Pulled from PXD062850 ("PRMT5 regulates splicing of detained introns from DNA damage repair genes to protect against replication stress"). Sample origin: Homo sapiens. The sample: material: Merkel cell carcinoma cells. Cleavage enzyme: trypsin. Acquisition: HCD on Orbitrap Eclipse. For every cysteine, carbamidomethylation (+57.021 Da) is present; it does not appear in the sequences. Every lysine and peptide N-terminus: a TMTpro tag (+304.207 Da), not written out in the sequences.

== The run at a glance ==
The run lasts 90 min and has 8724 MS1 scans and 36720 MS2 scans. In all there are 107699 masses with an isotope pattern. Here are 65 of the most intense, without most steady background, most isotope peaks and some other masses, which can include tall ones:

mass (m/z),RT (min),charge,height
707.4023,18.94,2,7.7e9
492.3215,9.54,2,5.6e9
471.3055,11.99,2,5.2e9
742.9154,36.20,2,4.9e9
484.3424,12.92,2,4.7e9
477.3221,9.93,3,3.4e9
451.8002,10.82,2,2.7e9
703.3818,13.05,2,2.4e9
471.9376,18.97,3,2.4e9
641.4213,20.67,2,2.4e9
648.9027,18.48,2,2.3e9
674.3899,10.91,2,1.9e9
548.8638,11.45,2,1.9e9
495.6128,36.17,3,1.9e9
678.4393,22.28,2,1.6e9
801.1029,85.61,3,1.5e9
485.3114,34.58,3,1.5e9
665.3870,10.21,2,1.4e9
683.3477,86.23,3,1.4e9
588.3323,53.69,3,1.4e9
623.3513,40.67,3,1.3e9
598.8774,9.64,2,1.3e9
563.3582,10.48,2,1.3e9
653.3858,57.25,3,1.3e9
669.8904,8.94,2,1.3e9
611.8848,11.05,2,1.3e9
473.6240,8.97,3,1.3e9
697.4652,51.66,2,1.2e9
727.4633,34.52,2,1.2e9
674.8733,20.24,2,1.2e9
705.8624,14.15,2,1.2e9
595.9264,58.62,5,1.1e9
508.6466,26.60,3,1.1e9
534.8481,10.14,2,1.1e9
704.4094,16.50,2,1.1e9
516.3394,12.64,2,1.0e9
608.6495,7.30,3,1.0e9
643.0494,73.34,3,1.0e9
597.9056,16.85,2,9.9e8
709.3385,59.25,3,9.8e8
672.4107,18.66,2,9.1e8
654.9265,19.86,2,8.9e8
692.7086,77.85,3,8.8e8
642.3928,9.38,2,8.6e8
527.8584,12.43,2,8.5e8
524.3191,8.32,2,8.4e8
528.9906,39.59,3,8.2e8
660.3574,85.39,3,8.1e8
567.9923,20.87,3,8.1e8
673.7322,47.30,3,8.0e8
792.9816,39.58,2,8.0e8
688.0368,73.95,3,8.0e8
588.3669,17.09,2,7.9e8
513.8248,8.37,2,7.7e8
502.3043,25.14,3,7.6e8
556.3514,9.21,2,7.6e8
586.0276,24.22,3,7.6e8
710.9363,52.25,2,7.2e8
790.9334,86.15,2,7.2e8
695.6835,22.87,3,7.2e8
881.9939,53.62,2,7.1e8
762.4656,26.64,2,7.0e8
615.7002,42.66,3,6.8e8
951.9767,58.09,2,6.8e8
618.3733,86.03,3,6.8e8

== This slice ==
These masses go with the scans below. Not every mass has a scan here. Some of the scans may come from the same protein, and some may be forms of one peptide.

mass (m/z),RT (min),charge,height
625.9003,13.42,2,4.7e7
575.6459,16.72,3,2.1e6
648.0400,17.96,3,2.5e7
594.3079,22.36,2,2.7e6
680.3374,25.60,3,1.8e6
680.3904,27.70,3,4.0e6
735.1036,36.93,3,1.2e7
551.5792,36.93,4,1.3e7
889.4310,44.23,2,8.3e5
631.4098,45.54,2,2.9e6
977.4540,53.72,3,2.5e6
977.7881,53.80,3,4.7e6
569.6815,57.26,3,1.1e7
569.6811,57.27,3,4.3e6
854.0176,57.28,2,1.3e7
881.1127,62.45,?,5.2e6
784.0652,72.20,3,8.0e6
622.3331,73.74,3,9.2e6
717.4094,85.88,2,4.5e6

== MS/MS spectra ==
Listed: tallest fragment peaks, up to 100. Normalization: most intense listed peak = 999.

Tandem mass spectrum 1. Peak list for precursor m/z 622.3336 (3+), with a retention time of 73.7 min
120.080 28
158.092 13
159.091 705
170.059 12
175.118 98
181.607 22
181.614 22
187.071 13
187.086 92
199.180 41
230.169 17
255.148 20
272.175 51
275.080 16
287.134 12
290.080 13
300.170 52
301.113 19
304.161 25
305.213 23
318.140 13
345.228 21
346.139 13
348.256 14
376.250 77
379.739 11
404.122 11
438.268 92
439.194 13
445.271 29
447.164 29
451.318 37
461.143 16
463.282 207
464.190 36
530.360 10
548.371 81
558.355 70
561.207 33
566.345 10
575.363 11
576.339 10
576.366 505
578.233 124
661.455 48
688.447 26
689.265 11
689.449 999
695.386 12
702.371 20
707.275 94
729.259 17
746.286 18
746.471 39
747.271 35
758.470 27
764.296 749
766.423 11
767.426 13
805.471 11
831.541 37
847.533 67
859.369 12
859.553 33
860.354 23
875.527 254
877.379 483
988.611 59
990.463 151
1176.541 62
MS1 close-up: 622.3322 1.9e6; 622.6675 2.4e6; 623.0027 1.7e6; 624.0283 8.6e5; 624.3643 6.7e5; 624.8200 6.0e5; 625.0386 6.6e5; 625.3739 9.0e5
Proposed peptide: ASILWLIGENCER - 99%
Protein: AP-3 complex subunit beta-1 (AP3B1, O00203)
Peak assignments: 158.092: y1-NH3; 159.091: imm(W); 175.118: y1; 187.071: internal GE; 272.175: internal LW-CO; 275.080: internal NC; 287.134: y2-NH3; 290.080: internal CE; 300.170: internal LW; 301.113: internal GEN; 304.161: y2; 305.213: intact tag; 348.256: a1; 376.250: b1; 404.122: internal ENC; 439.194: y7++; 445.271: b2-H2O; 447.164: y3-NH3; 461.143: internal GENC; 463.282: b2; 464.190: y3; 548.371: a3; 558.355: b3-H2O; 561.207: y4-NH3; 576.366: b3; 578.233: y4; 661.455: a4; 689.265: y5-H2O; 689.449: b4; 707.275: y5; 746.286: y6-H2O; 747.271: y6-NH3; 764.296: y6; 847.533: a5; 859.369: y7-H2O; 860.354: y7-NH3; 875.527: b5; 877.379: y7; 988.611: b6; 990.463: y8; 1176.541: y9

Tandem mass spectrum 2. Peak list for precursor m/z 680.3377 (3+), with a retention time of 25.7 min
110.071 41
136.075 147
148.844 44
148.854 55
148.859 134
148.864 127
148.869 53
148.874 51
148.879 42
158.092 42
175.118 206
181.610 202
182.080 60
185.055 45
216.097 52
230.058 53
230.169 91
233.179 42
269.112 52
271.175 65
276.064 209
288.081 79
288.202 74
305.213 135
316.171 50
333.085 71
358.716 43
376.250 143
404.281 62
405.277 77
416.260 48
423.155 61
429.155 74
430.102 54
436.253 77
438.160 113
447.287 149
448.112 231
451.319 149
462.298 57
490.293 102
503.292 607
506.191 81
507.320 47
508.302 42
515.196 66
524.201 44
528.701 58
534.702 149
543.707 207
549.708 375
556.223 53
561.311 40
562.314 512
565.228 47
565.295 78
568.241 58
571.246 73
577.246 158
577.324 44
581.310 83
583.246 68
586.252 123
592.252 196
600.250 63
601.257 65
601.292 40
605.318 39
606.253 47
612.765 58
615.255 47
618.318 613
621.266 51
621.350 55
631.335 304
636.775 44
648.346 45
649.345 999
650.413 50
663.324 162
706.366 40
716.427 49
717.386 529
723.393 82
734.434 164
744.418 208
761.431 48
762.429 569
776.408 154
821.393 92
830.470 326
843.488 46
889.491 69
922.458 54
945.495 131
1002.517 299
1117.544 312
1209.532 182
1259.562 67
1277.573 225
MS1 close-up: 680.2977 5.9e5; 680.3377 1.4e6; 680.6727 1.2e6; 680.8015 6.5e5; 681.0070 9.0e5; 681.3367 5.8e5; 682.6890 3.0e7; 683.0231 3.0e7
Proposed peptide: AADSICDGDLVDSQIR - 99%
Protein: Replication factor C subunit 1 (RFC1, P35251)
Peak assignments: 158.092: y1-NH3; 175.118: y1; 216.097: internal SQ; 271.175: y2-NH3; 276.064: internal CD; 288.081: internal DGD; 288.202: y2; 305.213: intact tag; 333.085: internal CDG; 376.250: b1; 416.260: y3; 447.287: b2; 448.112: internal CDGD; 503.292: y4; 562.314: b3; 601.292: y5-NH3; 618.318: y5; 621.350: a4; 631.335: b4-H2O; 649.345: b4; 717.386: y6; 734.434: a5; 744.418: b5-H2O; 762.429: b5; 830.470: y7; 922.458: b6; 945.495: y8; 1002.517: y9; 1117.544: y10; 1209.532: b9; 1259.562: y11-H2O; 1277.573: y11

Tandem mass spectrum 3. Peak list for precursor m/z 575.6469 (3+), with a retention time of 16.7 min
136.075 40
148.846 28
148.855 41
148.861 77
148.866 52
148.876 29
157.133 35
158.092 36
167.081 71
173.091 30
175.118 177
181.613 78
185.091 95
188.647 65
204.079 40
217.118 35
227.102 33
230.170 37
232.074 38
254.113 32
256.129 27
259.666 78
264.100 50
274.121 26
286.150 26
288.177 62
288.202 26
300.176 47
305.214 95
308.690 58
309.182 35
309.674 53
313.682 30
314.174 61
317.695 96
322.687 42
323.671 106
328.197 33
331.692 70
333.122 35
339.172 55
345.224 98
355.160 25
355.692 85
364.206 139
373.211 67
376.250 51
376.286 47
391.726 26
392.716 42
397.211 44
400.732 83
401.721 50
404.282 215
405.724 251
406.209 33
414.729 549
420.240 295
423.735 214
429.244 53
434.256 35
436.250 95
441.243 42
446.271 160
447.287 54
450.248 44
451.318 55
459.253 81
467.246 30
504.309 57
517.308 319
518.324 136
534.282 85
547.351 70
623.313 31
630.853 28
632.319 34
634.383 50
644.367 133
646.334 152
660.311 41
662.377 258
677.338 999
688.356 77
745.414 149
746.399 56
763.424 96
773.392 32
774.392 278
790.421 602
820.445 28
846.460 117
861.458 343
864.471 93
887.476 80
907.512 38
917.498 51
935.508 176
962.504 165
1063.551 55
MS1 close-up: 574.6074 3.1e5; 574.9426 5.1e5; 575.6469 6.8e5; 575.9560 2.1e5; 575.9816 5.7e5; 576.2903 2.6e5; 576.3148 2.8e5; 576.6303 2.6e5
Proposed peptide: VNGSTTAICATGLR - 99%
Protein: Ubiquitin carboxyl-terminal hydrolase 3 (USP3, Q9Y6I4)
Peak assignments: 158.092: y1-NH3; 173.091: internal TA; 175.118: y1; 204.079: internal CA-CO; 232.074: internal CA; 274.121: internal IC; 288.202: y2; 305.214: intact tag; 328.197: y3-NH3; 333.122: internal CAT; 339.172: y6++; 345.224: y3; 376.286: a1; 404.282: b1; 429.244: y4-NH3; 446.271: y4; 517.308: y5; 518.324: b2; 547.351: a3; 634.383: a4; 644.367: b4-H2O; 660.311: y6-NH3; 662.377: b4; 677.338: y6; 745.414: b5-H2O; 746.399: b5-NH3; 763.424: b5; 773.392: y7-NH3; 790.421: y7; 846.460: b6-H2O; 861.458: y8; 864.471: b6; 907.512: a7; 917.498: b7-H2O; 935.508: b7; 962.504: y9; 1063.551: y10

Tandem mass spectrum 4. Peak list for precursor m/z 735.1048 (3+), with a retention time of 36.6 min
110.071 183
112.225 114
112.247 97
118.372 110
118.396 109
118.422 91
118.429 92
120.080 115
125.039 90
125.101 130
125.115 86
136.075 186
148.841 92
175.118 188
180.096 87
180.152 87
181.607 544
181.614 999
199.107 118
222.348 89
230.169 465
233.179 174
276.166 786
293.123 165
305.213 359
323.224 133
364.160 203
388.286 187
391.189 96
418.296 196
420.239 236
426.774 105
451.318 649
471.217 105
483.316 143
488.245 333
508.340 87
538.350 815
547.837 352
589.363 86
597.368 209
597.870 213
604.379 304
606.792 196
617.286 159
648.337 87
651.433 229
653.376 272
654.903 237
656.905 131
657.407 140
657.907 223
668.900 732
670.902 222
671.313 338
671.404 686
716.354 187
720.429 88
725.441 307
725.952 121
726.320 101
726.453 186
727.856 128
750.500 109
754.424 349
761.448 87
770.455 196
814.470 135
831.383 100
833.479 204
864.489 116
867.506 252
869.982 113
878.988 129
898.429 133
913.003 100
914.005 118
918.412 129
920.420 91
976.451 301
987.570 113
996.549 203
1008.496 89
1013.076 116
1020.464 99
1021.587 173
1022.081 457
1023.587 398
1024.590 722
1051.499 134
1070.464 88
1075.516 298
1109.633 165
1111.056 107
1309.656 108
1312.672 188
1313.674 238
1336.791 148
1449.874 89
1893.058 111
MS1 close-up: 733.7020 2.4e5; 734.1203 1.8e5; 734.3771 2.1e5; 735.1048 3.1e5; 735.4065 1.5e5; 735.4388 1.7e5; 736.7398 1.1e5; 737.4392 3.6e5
Proposed peptide: DKLELEITDSK - 99%
Protein: General vesicular transport factor p115 (USO1, O60763)
Peak assignments: 305.213: intact tag; 420.239: b1; 426.774: b2++; 451.318: y1; 483.316: b3++; 538.350: y2; 547.837: b4++; 604.379: b5++; 653.376: y3; 668.900: b6++; 725.441: b7++; 754.424: y4; 833.479: b9++; 867.506: y5; 996.549: y6; 1109.633: y7; 1336.791: b6; 1449.874: b7
Probable second peptide in the scan: LGPGRPLPTFPTSECTSDVEPDTR (4+, m/z 734.12): 175.118: y1; 276.166: y2; 391.189: y3; 488.245: y4; 617.286: y5; 716.354: y6; 831.383: y7; 918.412: y8

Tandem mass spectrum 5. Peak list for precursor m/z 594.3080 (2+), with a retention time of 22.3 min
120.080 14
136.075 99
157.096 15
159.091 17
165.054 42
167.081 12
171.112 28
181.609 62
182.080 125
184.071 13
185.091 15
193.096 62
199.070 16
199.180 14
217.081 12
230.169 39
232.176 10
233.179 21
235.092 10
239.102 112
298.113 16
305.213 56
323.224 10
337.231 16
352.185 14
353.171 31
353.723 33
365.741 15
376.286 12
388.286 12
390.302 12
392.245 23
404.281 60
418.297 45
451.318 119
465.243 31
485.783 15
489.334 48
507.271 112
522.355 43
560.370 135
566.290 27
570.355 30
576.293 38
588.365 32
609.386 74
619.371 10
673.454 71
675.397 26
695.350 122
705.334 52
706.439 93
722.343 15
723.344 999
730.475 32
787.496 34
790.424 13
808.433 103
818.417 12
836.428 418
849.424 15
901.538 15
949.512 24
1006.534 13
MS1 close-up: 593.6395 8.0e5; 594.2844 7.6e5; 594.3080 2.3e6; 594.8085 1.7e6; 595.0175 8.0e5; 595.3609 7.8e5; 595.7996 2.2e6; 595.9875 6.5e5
Proposed peptide: SDSEIIGY - 99%
Protein: General vesicular transport factor p115 (USO1, O60763)
Peak assignments: 136.075: imm(Y); 171.112: internal IG; 182.080: y1; 199.070: internal SE-H2O; 217.081: internal SE; 239.102: y2; 305.213: intact tag; 352.185: y3; 392.245: b1; 507.271: b2; 576.293: b3-H2O; 695.350: a4; 705.334: b4-H2O; 723.344: b4; 808.433: a5; 818.417: b5-H2O; 836.428: b5; 949.512: b6; 1006.534: b7

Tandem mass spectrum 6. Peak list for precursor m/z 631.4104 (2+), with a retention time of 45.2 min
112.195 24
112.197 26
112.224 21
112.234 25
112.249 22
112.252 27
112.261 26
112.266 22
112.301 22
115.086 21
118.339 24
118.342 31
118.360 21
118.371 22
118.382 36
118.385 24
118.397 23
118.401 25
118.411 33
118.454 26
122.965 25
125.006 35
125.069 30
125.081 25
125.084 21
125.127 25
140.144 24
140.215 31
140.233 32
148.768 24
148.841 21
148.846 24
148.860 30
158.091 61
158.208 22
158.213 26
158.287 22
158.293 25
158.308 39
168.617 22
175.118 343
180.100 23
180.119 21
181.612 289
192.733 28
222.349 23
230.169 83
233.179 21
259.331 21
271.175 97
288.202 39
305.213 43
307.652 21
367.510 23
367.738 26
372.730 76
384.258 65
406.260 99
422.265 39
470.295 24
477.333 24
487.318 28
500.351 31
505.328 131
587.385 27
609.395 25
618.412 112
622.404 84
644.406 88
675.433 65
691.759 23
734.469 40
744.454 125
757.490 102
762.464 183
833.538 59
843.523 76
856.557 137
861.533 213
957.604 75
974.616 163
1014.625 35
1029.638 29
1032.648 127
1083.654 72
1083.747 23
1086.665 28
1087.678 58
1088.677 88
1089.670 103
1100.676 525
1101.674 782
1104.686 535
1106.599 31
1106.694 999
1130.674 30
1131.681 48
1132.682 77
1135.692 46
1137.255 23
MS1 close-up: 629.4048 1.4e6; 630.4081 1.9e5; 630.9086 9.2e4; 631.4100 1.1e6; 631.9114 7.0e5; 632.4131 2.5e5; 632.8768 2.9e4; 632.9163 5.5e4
Proposed peptide: TVIGSVLLR - 99%
Protein: AP-3 complex subunit beta-1 (AP3B1, O00203)
Peak assignments: 158.091: y1-NH3; 175.118: y1; 271.175: y2-NH3; 288.202: y2; 305.213: intact tag; 384.258: y3-NH3; 406.260: b1; 477.333: a2; 487.318: b2-H2O; 500.351: y4; 505.328: b2; 587.385: y5; 618.412: b3; 622.404: parent-H2O++; 644.406: y6; 675.433: b4; 734.469: a5; 744.454: b5-H2O; 757.490: y7; 762.464: b5; 833.538: a6; 843.523: b6-H2O; 856.557: y8; 861.533: b6; 974.616: b7

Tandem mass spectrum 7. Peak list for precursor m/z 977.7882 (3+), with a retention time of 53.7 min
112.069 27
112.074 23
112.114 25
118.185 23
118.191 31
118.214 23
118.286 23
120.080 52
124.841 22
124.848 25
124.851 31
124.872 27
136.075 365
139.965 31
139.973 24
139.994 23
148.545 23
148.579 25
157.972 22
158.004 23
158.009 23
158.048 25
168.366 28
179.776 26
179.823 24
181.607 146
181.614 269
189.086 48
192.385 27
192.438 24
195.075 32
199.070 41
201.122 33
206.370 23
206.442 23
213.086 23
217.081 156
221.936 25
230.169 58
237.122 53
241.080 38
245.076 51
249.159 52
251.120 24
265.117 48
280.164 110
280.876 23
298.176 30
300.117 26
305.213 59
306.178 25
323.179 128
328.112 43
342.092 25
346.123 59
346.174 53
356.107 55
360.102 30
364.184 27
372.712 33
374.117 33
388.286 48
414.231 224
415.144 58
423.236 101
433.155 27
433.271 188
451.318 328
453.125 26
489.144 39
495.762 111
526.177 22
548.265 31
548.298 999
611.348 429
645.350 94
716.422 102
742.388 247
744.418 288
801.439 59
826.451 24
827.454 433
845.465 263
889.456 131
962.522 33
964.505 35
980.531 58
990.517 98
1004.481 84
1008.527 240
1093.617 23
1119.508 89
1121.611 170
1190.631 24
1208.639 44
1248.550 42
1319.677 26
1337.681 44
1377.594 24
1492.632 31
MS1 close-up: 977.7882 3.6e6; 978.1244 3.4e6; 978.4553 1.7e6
Proposed peptide: QDPVTYISETDEEDDFMCK with an M+1 precursor - 99%
Protein: Replication factor C subunit 1 (RFC1, P35251)
Peak assignments: 120.080: imm(F); 136.075: imm(Y); 189.086: internal SE-CO; 199.070: internal SE-H2O; 201.122: internal VT; 213.086: internal DP; 217.081: internal SE; 237.122: internal TY-CO; 245.076: internal DE; 265.117: internal TY; 280.164: internal PVT-H2O; 298.176: internal PVT; 305.213: intact tag; 306.178: y2++; 328.112: internal ETD-H2O; 342.092: internal EDD-H2O; 346.123: internal ETD; 346.174: internal VTY-H2O; 356.107: internal DEE-H2O; 360.102: internal EDD; 364.184: internal VTY; 374.117: internal DEE; 433.155: internal SETD; 433.271: b1; 451.318: y1; 489.144: internal DEED; 548.298: b2; 611.348: y2; 645.350: b3; 716.422: a4; 742.388: y3; 744.418: b4; 827.454: b5-H2O; 845.465: b5; 889.456: y4; 980.531: a6; 990.517: b6-H2O; 1004.481: y5; 1008.527: b6; 1093.617: a7; 1119.508: y6; 1121.611: b7; 1190.631: b8-H2O; 1208.639: b8; 1248.550: y7; 1319.677: b9-H2O; 1337.681: b9; 1377.594: y8; 1492.632: y9

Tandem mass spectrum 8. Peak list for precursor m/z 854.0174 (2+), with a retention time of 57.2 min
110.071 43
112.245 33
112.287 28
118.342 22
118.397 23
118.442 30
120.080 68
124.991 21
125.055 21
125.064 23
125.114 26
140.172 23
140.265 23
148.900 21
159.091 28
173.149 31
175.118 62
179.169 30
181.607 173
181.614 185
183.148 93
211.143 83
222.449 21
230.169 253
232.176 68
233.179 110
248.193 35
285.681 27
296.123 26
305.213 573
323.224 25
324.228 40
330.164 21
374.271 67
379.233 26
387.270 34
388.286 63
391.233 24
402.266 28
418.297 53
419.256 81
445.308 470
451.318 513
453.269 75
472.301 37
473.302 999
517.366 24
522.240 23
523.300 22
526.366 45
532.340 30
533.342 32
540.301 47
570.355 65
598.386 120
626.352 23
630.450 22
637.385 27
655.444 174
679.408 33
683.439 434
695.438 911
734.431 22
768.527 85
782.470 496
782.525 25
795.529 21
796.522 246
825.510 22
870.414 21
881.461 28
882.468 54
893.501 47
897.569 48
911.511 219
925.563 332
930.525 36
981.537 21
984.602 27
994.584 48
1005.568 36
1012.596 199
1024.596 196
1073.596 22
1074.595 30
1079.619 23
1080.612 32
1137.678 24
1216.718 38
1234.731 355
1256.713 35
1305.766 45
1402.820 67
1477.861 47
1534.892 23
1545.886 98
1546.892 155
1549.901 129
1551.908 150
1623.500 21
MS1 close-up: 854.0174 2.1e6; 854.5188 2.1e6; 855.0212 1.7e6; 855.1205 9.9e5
Proposed peptide: PAPLLESPFK - 99%
Protein: AP-3 complex subunit beta-1 (AP3B1, O00203)
Peak assignments: 120.080: imm(F); 183.148: internal PL-CO; 211.143: internal PL; 305.213: intact tag; 324.228: internal PLL; 330.164: internal LES; 374.271: a1; 402.266: b1; 445.308: a2; 451.318: y1; 453.269: internal PLLE; 473.302: b2; 540.301: internal PLLES; 570.355: b3; 598.386: y2; 655.444: a4; 683.439: b4; 695.438: y3; 768.527: a5; 782.470: y4; 796.522: b5; 893.501: y5-H2O; 897.569: a6; 911.511: y5; 925.563: b6; 984.602: a7; 994.584: b7-H2O; 1012.596: b7; 1024.596: y6; 1137.678: y7; 1216.718: y8-H2O; 1234.731: y8; 1256.713: b9; 1305.766: y9

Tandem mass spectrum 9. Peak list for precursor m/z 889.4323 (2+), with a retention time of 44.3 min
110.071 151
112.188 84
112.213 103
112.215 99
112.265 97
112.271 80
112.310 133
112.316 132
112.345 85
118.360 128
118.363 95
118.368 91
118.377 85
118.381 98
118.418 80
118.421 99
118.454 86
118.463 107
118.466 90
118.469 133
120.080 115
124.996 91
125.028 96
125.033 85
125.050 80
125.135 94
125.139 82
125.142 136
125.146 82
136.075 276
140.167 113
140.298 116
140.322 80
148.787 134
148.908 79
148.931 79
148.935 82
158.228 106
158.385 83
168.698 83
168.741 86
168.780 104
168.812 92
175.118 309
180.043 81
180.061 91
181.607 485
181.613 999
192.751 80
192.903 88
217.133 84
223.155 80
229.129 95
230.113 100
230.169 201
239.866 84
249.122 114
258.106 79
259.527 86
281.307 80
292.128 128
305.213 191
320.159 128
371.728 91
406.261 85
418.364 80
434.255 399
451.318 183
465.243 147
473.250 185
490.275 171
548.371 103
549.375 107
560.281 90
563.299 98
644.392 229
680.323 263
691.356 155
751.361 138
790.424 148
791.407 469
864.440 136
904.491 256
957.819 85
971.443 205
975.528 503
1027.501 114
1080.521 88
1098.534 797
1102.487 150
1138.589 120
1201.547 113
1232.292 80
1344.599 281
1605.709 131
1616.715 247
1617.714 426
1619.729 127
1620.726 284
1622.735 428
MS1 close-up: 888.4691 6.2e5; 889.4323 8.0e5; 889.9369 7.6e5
Proposed peptide: EMDAYGMVSPFAR - 99%
Protein: GTP-binding protein Rhes (RASD2, Q96D21)
Peak assignments: 120.080: imm(F); 136.075: imm(Y); 175.118: y1; 229.129: y2-NH3; 292.128: internal AYG; 305.213: intact tag; 406.261: a1; 434.255: b1; 473.250: y4-NH3; 490.275: y4; 560.281: y5-NH3; 680.323: b3; 751.361: b4; 864.440: y8; 971.443: b6; 1027.501: y9; 1080.521: y10-H2O; 1098.534: y10; 1102.487: b7; 1201.547: b8; 1344.599: y12

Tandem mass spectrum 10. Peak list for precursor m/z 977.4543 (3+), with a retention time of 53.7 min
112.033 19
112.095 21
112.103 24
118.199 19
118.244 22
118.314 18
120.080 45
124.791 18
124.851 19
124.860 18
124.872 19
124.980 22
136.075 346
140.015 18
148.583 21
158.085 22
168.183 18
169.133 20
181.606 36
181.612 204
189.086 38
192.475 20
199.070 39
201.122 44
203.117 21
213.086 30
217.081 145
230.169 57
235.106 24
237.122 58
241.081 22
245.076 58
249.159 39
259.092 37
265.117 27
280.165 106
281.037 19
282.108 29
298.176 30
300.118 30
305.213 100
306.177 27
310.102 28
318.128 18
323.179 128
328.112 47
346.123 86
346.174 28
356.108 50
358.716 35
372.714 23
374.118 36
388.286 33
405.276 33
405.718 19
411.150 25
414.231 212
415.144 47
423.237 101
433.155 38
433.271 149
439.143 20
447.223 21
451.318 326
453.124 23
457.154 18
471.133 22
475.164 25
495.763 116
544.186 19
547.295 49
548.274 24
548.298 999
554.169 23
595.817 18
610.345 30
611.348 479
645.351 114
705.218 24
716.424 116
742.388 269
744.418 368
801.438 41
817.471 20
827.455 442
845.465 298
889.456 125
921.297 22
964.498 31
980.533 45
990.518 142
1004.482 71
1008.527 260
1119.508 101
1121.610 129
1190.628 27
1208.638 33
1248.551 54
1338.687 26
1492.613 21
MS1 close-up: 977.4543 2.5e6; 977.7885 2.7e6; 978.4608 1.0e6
Proposed peptide: QDPVTYISETDEEDDFMCK - 99%
Protein: Replication factor C subunit 1 (RFC1, P35251)
Peak assignments: 120.080: imm(F); 136.075: imm(Y); 189.086: internal SE-CO; 199.070: internal SE-H2O; 201.122: internal VT; 213.086: internal DP; 217.081: internal SE; 237.122: internal TY-CO; 241.081: internal EE-H2O; 245.076: internal DE; 259.092: internal EE; 265.117: internal TY; 280.165: internal PVT-H2O; 298.176: internal PVT; 300.118: internal SET-H2O; 305.213: intact tag; 306.177: y2++; 318.128: internal SET; 328.112: internal ETD-H2O; 346.123: internal ETD; 356.108: internal DEE-H2O; 374.118: internal DEE; 405.276: a1; 433.155: internal SETD; 433.271: b1; 439.143: internal FMC; 451.318: y1; 475.164: internal ETDE; 548.298: b2; 554.169: internal DFMC; 611.348: y2; 645.351: b3; 716.424: a4; 742.388: y3; 744.418: b4; 817.471: a5; 827.455: b5-H2O; 845.465: b5; 889.456: y4; 980.533: a6; 990.518: b6-H2O; 1004.482: y5; 1008.527: b6; 1119.508: y6; 1121.610: b7; 1190.628: b8-H2O; 1208.638: b8; 1248.551: y7; 1492.613: y9

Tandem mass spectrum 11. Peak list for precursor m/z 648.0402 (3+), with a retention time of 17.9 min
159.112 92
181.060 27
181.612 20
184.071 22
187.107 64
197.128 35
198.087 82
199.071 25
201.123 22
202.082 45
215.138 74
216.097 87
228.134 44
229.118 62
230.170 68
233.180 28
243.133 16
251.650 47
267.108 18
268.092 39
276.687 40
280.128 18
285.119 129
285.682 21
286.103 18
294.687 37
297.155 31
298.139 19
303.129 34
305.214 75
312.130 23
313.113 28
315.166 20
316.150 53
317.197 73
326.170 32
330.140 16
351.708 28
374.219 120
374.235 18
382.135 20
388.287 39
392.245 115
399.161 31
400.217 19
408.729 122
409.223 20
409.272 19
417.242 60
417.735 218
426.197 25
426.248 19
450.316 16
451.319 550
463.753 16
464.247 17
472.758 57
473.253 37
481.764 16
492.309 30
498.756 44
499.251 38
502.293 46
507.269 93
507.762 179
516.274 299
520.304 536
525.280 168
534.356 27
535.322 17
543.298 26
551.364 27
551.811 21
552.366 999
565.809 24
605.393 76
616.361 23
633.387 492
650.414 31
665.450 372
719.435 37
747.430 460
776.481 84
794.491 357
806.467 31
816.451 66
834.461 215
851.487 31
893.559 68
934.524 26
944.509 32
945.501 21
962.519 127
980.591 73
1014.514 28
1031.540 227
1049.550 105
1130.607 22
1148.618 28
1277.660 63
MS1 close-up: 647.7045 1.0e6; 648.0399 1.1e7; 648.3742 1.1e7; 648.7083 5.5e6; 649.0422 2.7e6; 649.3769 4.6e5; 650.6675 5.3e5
Proposed peptide: SQLNSQSVEITK - 99%
Protein: General vesicular transport factor p115 (USO1, O60763)
Peak assignments: 159.112: internal SV-CO; 184.071: internal NS-H2O; 187.107: internal SV; 197.128: internal IT-H2O; 198.087: internal SQ-H2O; 201.123: internal VE-CO; 202.082: internal NS; 215.138: internal IT; 216.097: internal SQ; 228.134: internal LN; 229.118: internal VE; 243.133: internal EI; 276.687: y2++; 285.119: internal SQS-H2O; 297.155: internal LNS-H2O; 298.139: internal SVE-H2O; 303.129: internal SQS; 305.214: intact tag; 312.130: internal NSQ-H2O; 315.166: internal LNS; 316.150: internal SVE; 330.140: internal NSQ; 392.245: b1; 451.319: y1; 492.309: a2; 502.293: b2-H2O; 520.304: b2; 534.356: y2-H2O; 552.366: y2; 605.393: a3; 616.361: b3-NH3; 633.387: b3; 665.450: y3; 719.435: a4; 747.430: b4; 776.481: y4-H2O; 794.491: y4; 806.467: a5; 816.451: b5-H2O; 834.461: b5; 893.559: y5; 934.524: a6; 944.509: b6-H2O; 945.501: b6-NH3; 962.519: b6; 980.591: y6; 1031.540: b7-H2O; 1049.550: b7; 1130.607: b8-H2O; 1148.618: b8; 1277.660: b9

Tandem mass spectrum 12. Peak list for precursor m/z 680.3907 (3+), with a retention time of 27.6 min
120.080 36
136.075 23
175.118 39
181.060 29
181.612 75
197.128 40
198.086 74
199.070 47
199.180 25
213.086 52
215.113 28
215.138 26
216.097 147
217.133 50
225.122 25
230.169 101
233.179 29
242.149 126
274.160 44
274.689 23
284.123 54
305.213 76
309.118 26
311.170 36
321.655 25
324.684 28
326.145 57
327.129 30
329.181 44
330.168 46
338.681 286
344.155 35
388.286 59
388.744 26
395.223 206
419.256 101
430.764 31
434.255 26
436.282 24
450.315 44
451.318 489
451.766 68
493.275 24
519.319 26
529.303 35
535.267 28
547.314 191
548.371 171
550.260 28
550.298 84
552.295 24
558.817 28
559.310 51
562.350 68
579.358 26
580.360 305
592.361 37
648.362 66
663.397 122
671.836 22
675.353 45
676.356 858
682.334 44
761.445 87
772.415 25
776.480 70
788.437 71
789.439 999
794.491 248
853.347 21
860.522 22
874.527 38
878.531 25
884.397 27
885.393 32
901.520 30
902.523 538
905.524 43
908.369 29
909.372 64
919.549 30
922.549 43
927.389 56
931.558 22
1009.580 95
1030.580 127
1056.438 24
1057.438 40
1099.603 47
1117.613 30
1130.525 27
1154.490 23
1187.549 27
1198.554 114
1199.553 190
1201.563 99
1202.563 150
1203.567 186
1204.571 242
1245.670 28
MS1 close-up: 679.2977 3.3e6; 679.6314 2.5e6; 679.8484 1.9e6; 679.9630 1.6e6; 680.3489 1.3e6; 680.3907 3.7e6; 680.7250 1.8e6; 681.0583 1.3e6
Proposed peptide: NQELLQSQLTEK - 99%
Protein: General vesicular transport factor p115 (USO1, O60763)
Peak assignments: 197.128: internal LT-H2O; 198.086: internal QS-H2O; 215.138: internal LT; 216.097: internal QS; 242.149: internal LQ; 305.213: intact tag; 311.170: internal LQS-H2O; 326.145: internal QSQ-H2O; 329.181: internal LQS; 344.155: internal QSQ; 388.744: y4-H2O++; 419.256: b1; 451.318: y1; 519.319: a2; 529.303: b2-H2O; 547.314: b2; 562.350: y2-H2O; 580.360: y2; 648.362: a3; 663.397: y3-H2O; 676.356: b3; 761.445: a4; 772.415: b4-NH3; 776.480: y4-H2O; 789.439: b4; 794.491: y4; 874.527: a5; 902.523: b5; 905.524: y5-NH3; 922.549: y5; 1009.580: y6; 1030.580: b6; 1099.603: b7-H2O; 1117.613: b7; 1245.670: b8

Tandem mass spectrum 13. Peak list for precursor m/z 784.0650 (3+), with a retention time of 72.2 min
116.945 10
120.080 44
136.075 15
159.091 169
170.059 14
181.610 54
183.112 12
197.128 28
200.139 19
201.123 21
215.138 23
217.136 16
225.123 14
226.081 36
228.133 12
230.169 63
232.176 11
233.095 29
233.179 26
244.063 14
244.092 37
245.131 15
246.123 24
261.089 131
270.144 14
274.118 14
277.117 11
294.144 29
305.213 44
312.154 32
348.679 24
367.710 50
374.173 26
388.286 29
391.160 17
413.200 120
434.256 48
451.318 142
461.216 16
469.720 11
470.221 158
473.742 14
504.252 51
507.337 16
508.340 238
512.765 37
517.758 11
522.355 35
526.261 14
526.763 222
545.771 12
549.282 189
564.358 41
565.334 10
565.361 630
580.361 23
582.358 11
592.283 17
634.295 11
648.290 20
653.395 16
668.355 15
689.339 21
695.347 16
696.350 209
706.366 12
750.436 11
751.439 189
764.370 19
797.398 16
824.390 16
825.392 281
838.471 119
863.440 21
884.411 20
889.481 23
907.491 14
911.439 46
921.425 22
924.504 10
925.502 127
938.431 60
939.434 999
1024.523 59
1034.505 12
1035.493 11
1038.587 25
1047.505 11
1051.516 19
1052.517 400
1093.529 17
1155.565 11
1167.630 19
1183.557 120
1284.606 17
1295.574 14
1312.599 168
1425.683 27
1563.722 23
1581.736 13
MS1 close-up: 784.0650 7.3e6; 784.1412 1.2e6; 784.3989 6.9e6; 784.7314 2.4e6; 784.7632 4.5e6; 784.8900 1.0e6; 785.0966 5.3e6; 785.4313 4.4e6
Proposed peptide: EDFENIMEISSWGGK - 99%
Protein: Replication factor C subunit 1 (RFC1, P35251)
Peak assignments: 120.080: imm(F); 159.091: imm(W); 183.112: internal IS-H2O; 200.139: internal NI-CO; 201.123: internal IS; 217.136: internal IM-CO; 226.081: internal EN-H2O; 228.133: internal NI; 233.095: internal ME-CO; 244.092: internal EN; 245.131: internal IM; 246.123: internal SW-CO; 261.089: internal ME; 274.118: internal SW; 277.117: internal FE; 305.213: intact tag; 367.710: y4-NH3++; 374.173: internal IME; 391.160: internal FEN; 434.256: b1; 451.318: y1; 508.340: y2; 549.282: b2; 565.361: y3; 668.355: a3; 696.350: b3; 751.439: y4; 797.398: a4; 825.392: b4; 838.471: y5; 907.491: y6-H2O; 911.439: a5; 921.425: b5-H2O; 925.502: y6; 939.434: b5; 1024.523: a6; 1034.505: b6-H2O; 1035.493: b6-NH3; 1038.587: y7; 1052.517: b6; 1155.565: a7; 1167.630: y8; 1183.557: b7; 1284.606: a8; 1295.574: b8-NH3; 1312.599: b8; 1425.683: b9; 1581.736: b11-H2O

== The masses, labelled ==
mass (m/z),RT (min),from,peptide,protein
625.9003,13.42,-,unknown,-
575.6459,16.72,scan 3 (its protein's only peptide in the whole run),VNGSTTAICATGLR,USP3 (rests on one peptide)
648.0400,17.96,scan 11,SQLNSQSVEITK,USO1
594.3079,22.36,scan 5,SDSEIIGY,USO1
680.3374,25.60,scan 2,AADSICDGDLVDSQIR,RFC1
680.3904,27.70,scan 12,NQELLQSQLTEK,USO1
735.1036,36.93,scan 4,DKLELEITDSK,USO1
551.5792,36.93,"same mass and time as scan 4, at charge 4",DKLELEITDSK,USO1
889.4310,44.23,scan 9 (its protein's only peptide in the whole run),EMDAYGMVSPFAR,RASD2 (rests on one peptide)
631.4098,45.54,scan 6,TVIGSVLLR,AP3B1
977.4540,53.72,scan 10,QDPVTYISETDEEDDFMCK,RFC1
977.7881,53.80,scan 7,QDPVTYISETDEEDDFMCK with an M+1 precursor,RFC1
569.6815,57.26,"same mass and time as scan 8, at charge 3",PAPLLESPFK,AP3B1
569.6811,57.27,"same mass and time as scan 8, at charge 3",PAPLLESPFK,AP3B1
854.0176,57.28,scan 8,PAPLLESPFK,AP3B1
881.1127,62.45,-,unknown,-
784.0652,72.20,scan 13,EDFENIMEISSWGGK,RFC1
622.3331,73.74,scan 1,ASILWLIGENCER,AP3B1
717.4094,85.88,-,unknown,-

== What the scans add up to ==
- Scans 1, 6 and 8: 3 peptides of AP-3 complex subunit beta-1 (AP3B1, O00203). These scans cover residues 497-509, 603-612 and 1077-1085 of its 1094 residues.
- Scans 2, 7, 10 and 13: 3 peptides of Replication factor C subunit 1 (RFC1, P35251). These scans cover residues 101-119, 911-926 and 1033-1047 of its 1148 residues.
- Scans 4, 5, 11 and 12: 4 peptides of General vesicular transport factor p115 (USO1, O60763). These scans cover residues 74-81, 745-756, 799-810 and 893-903 of its 962 residues.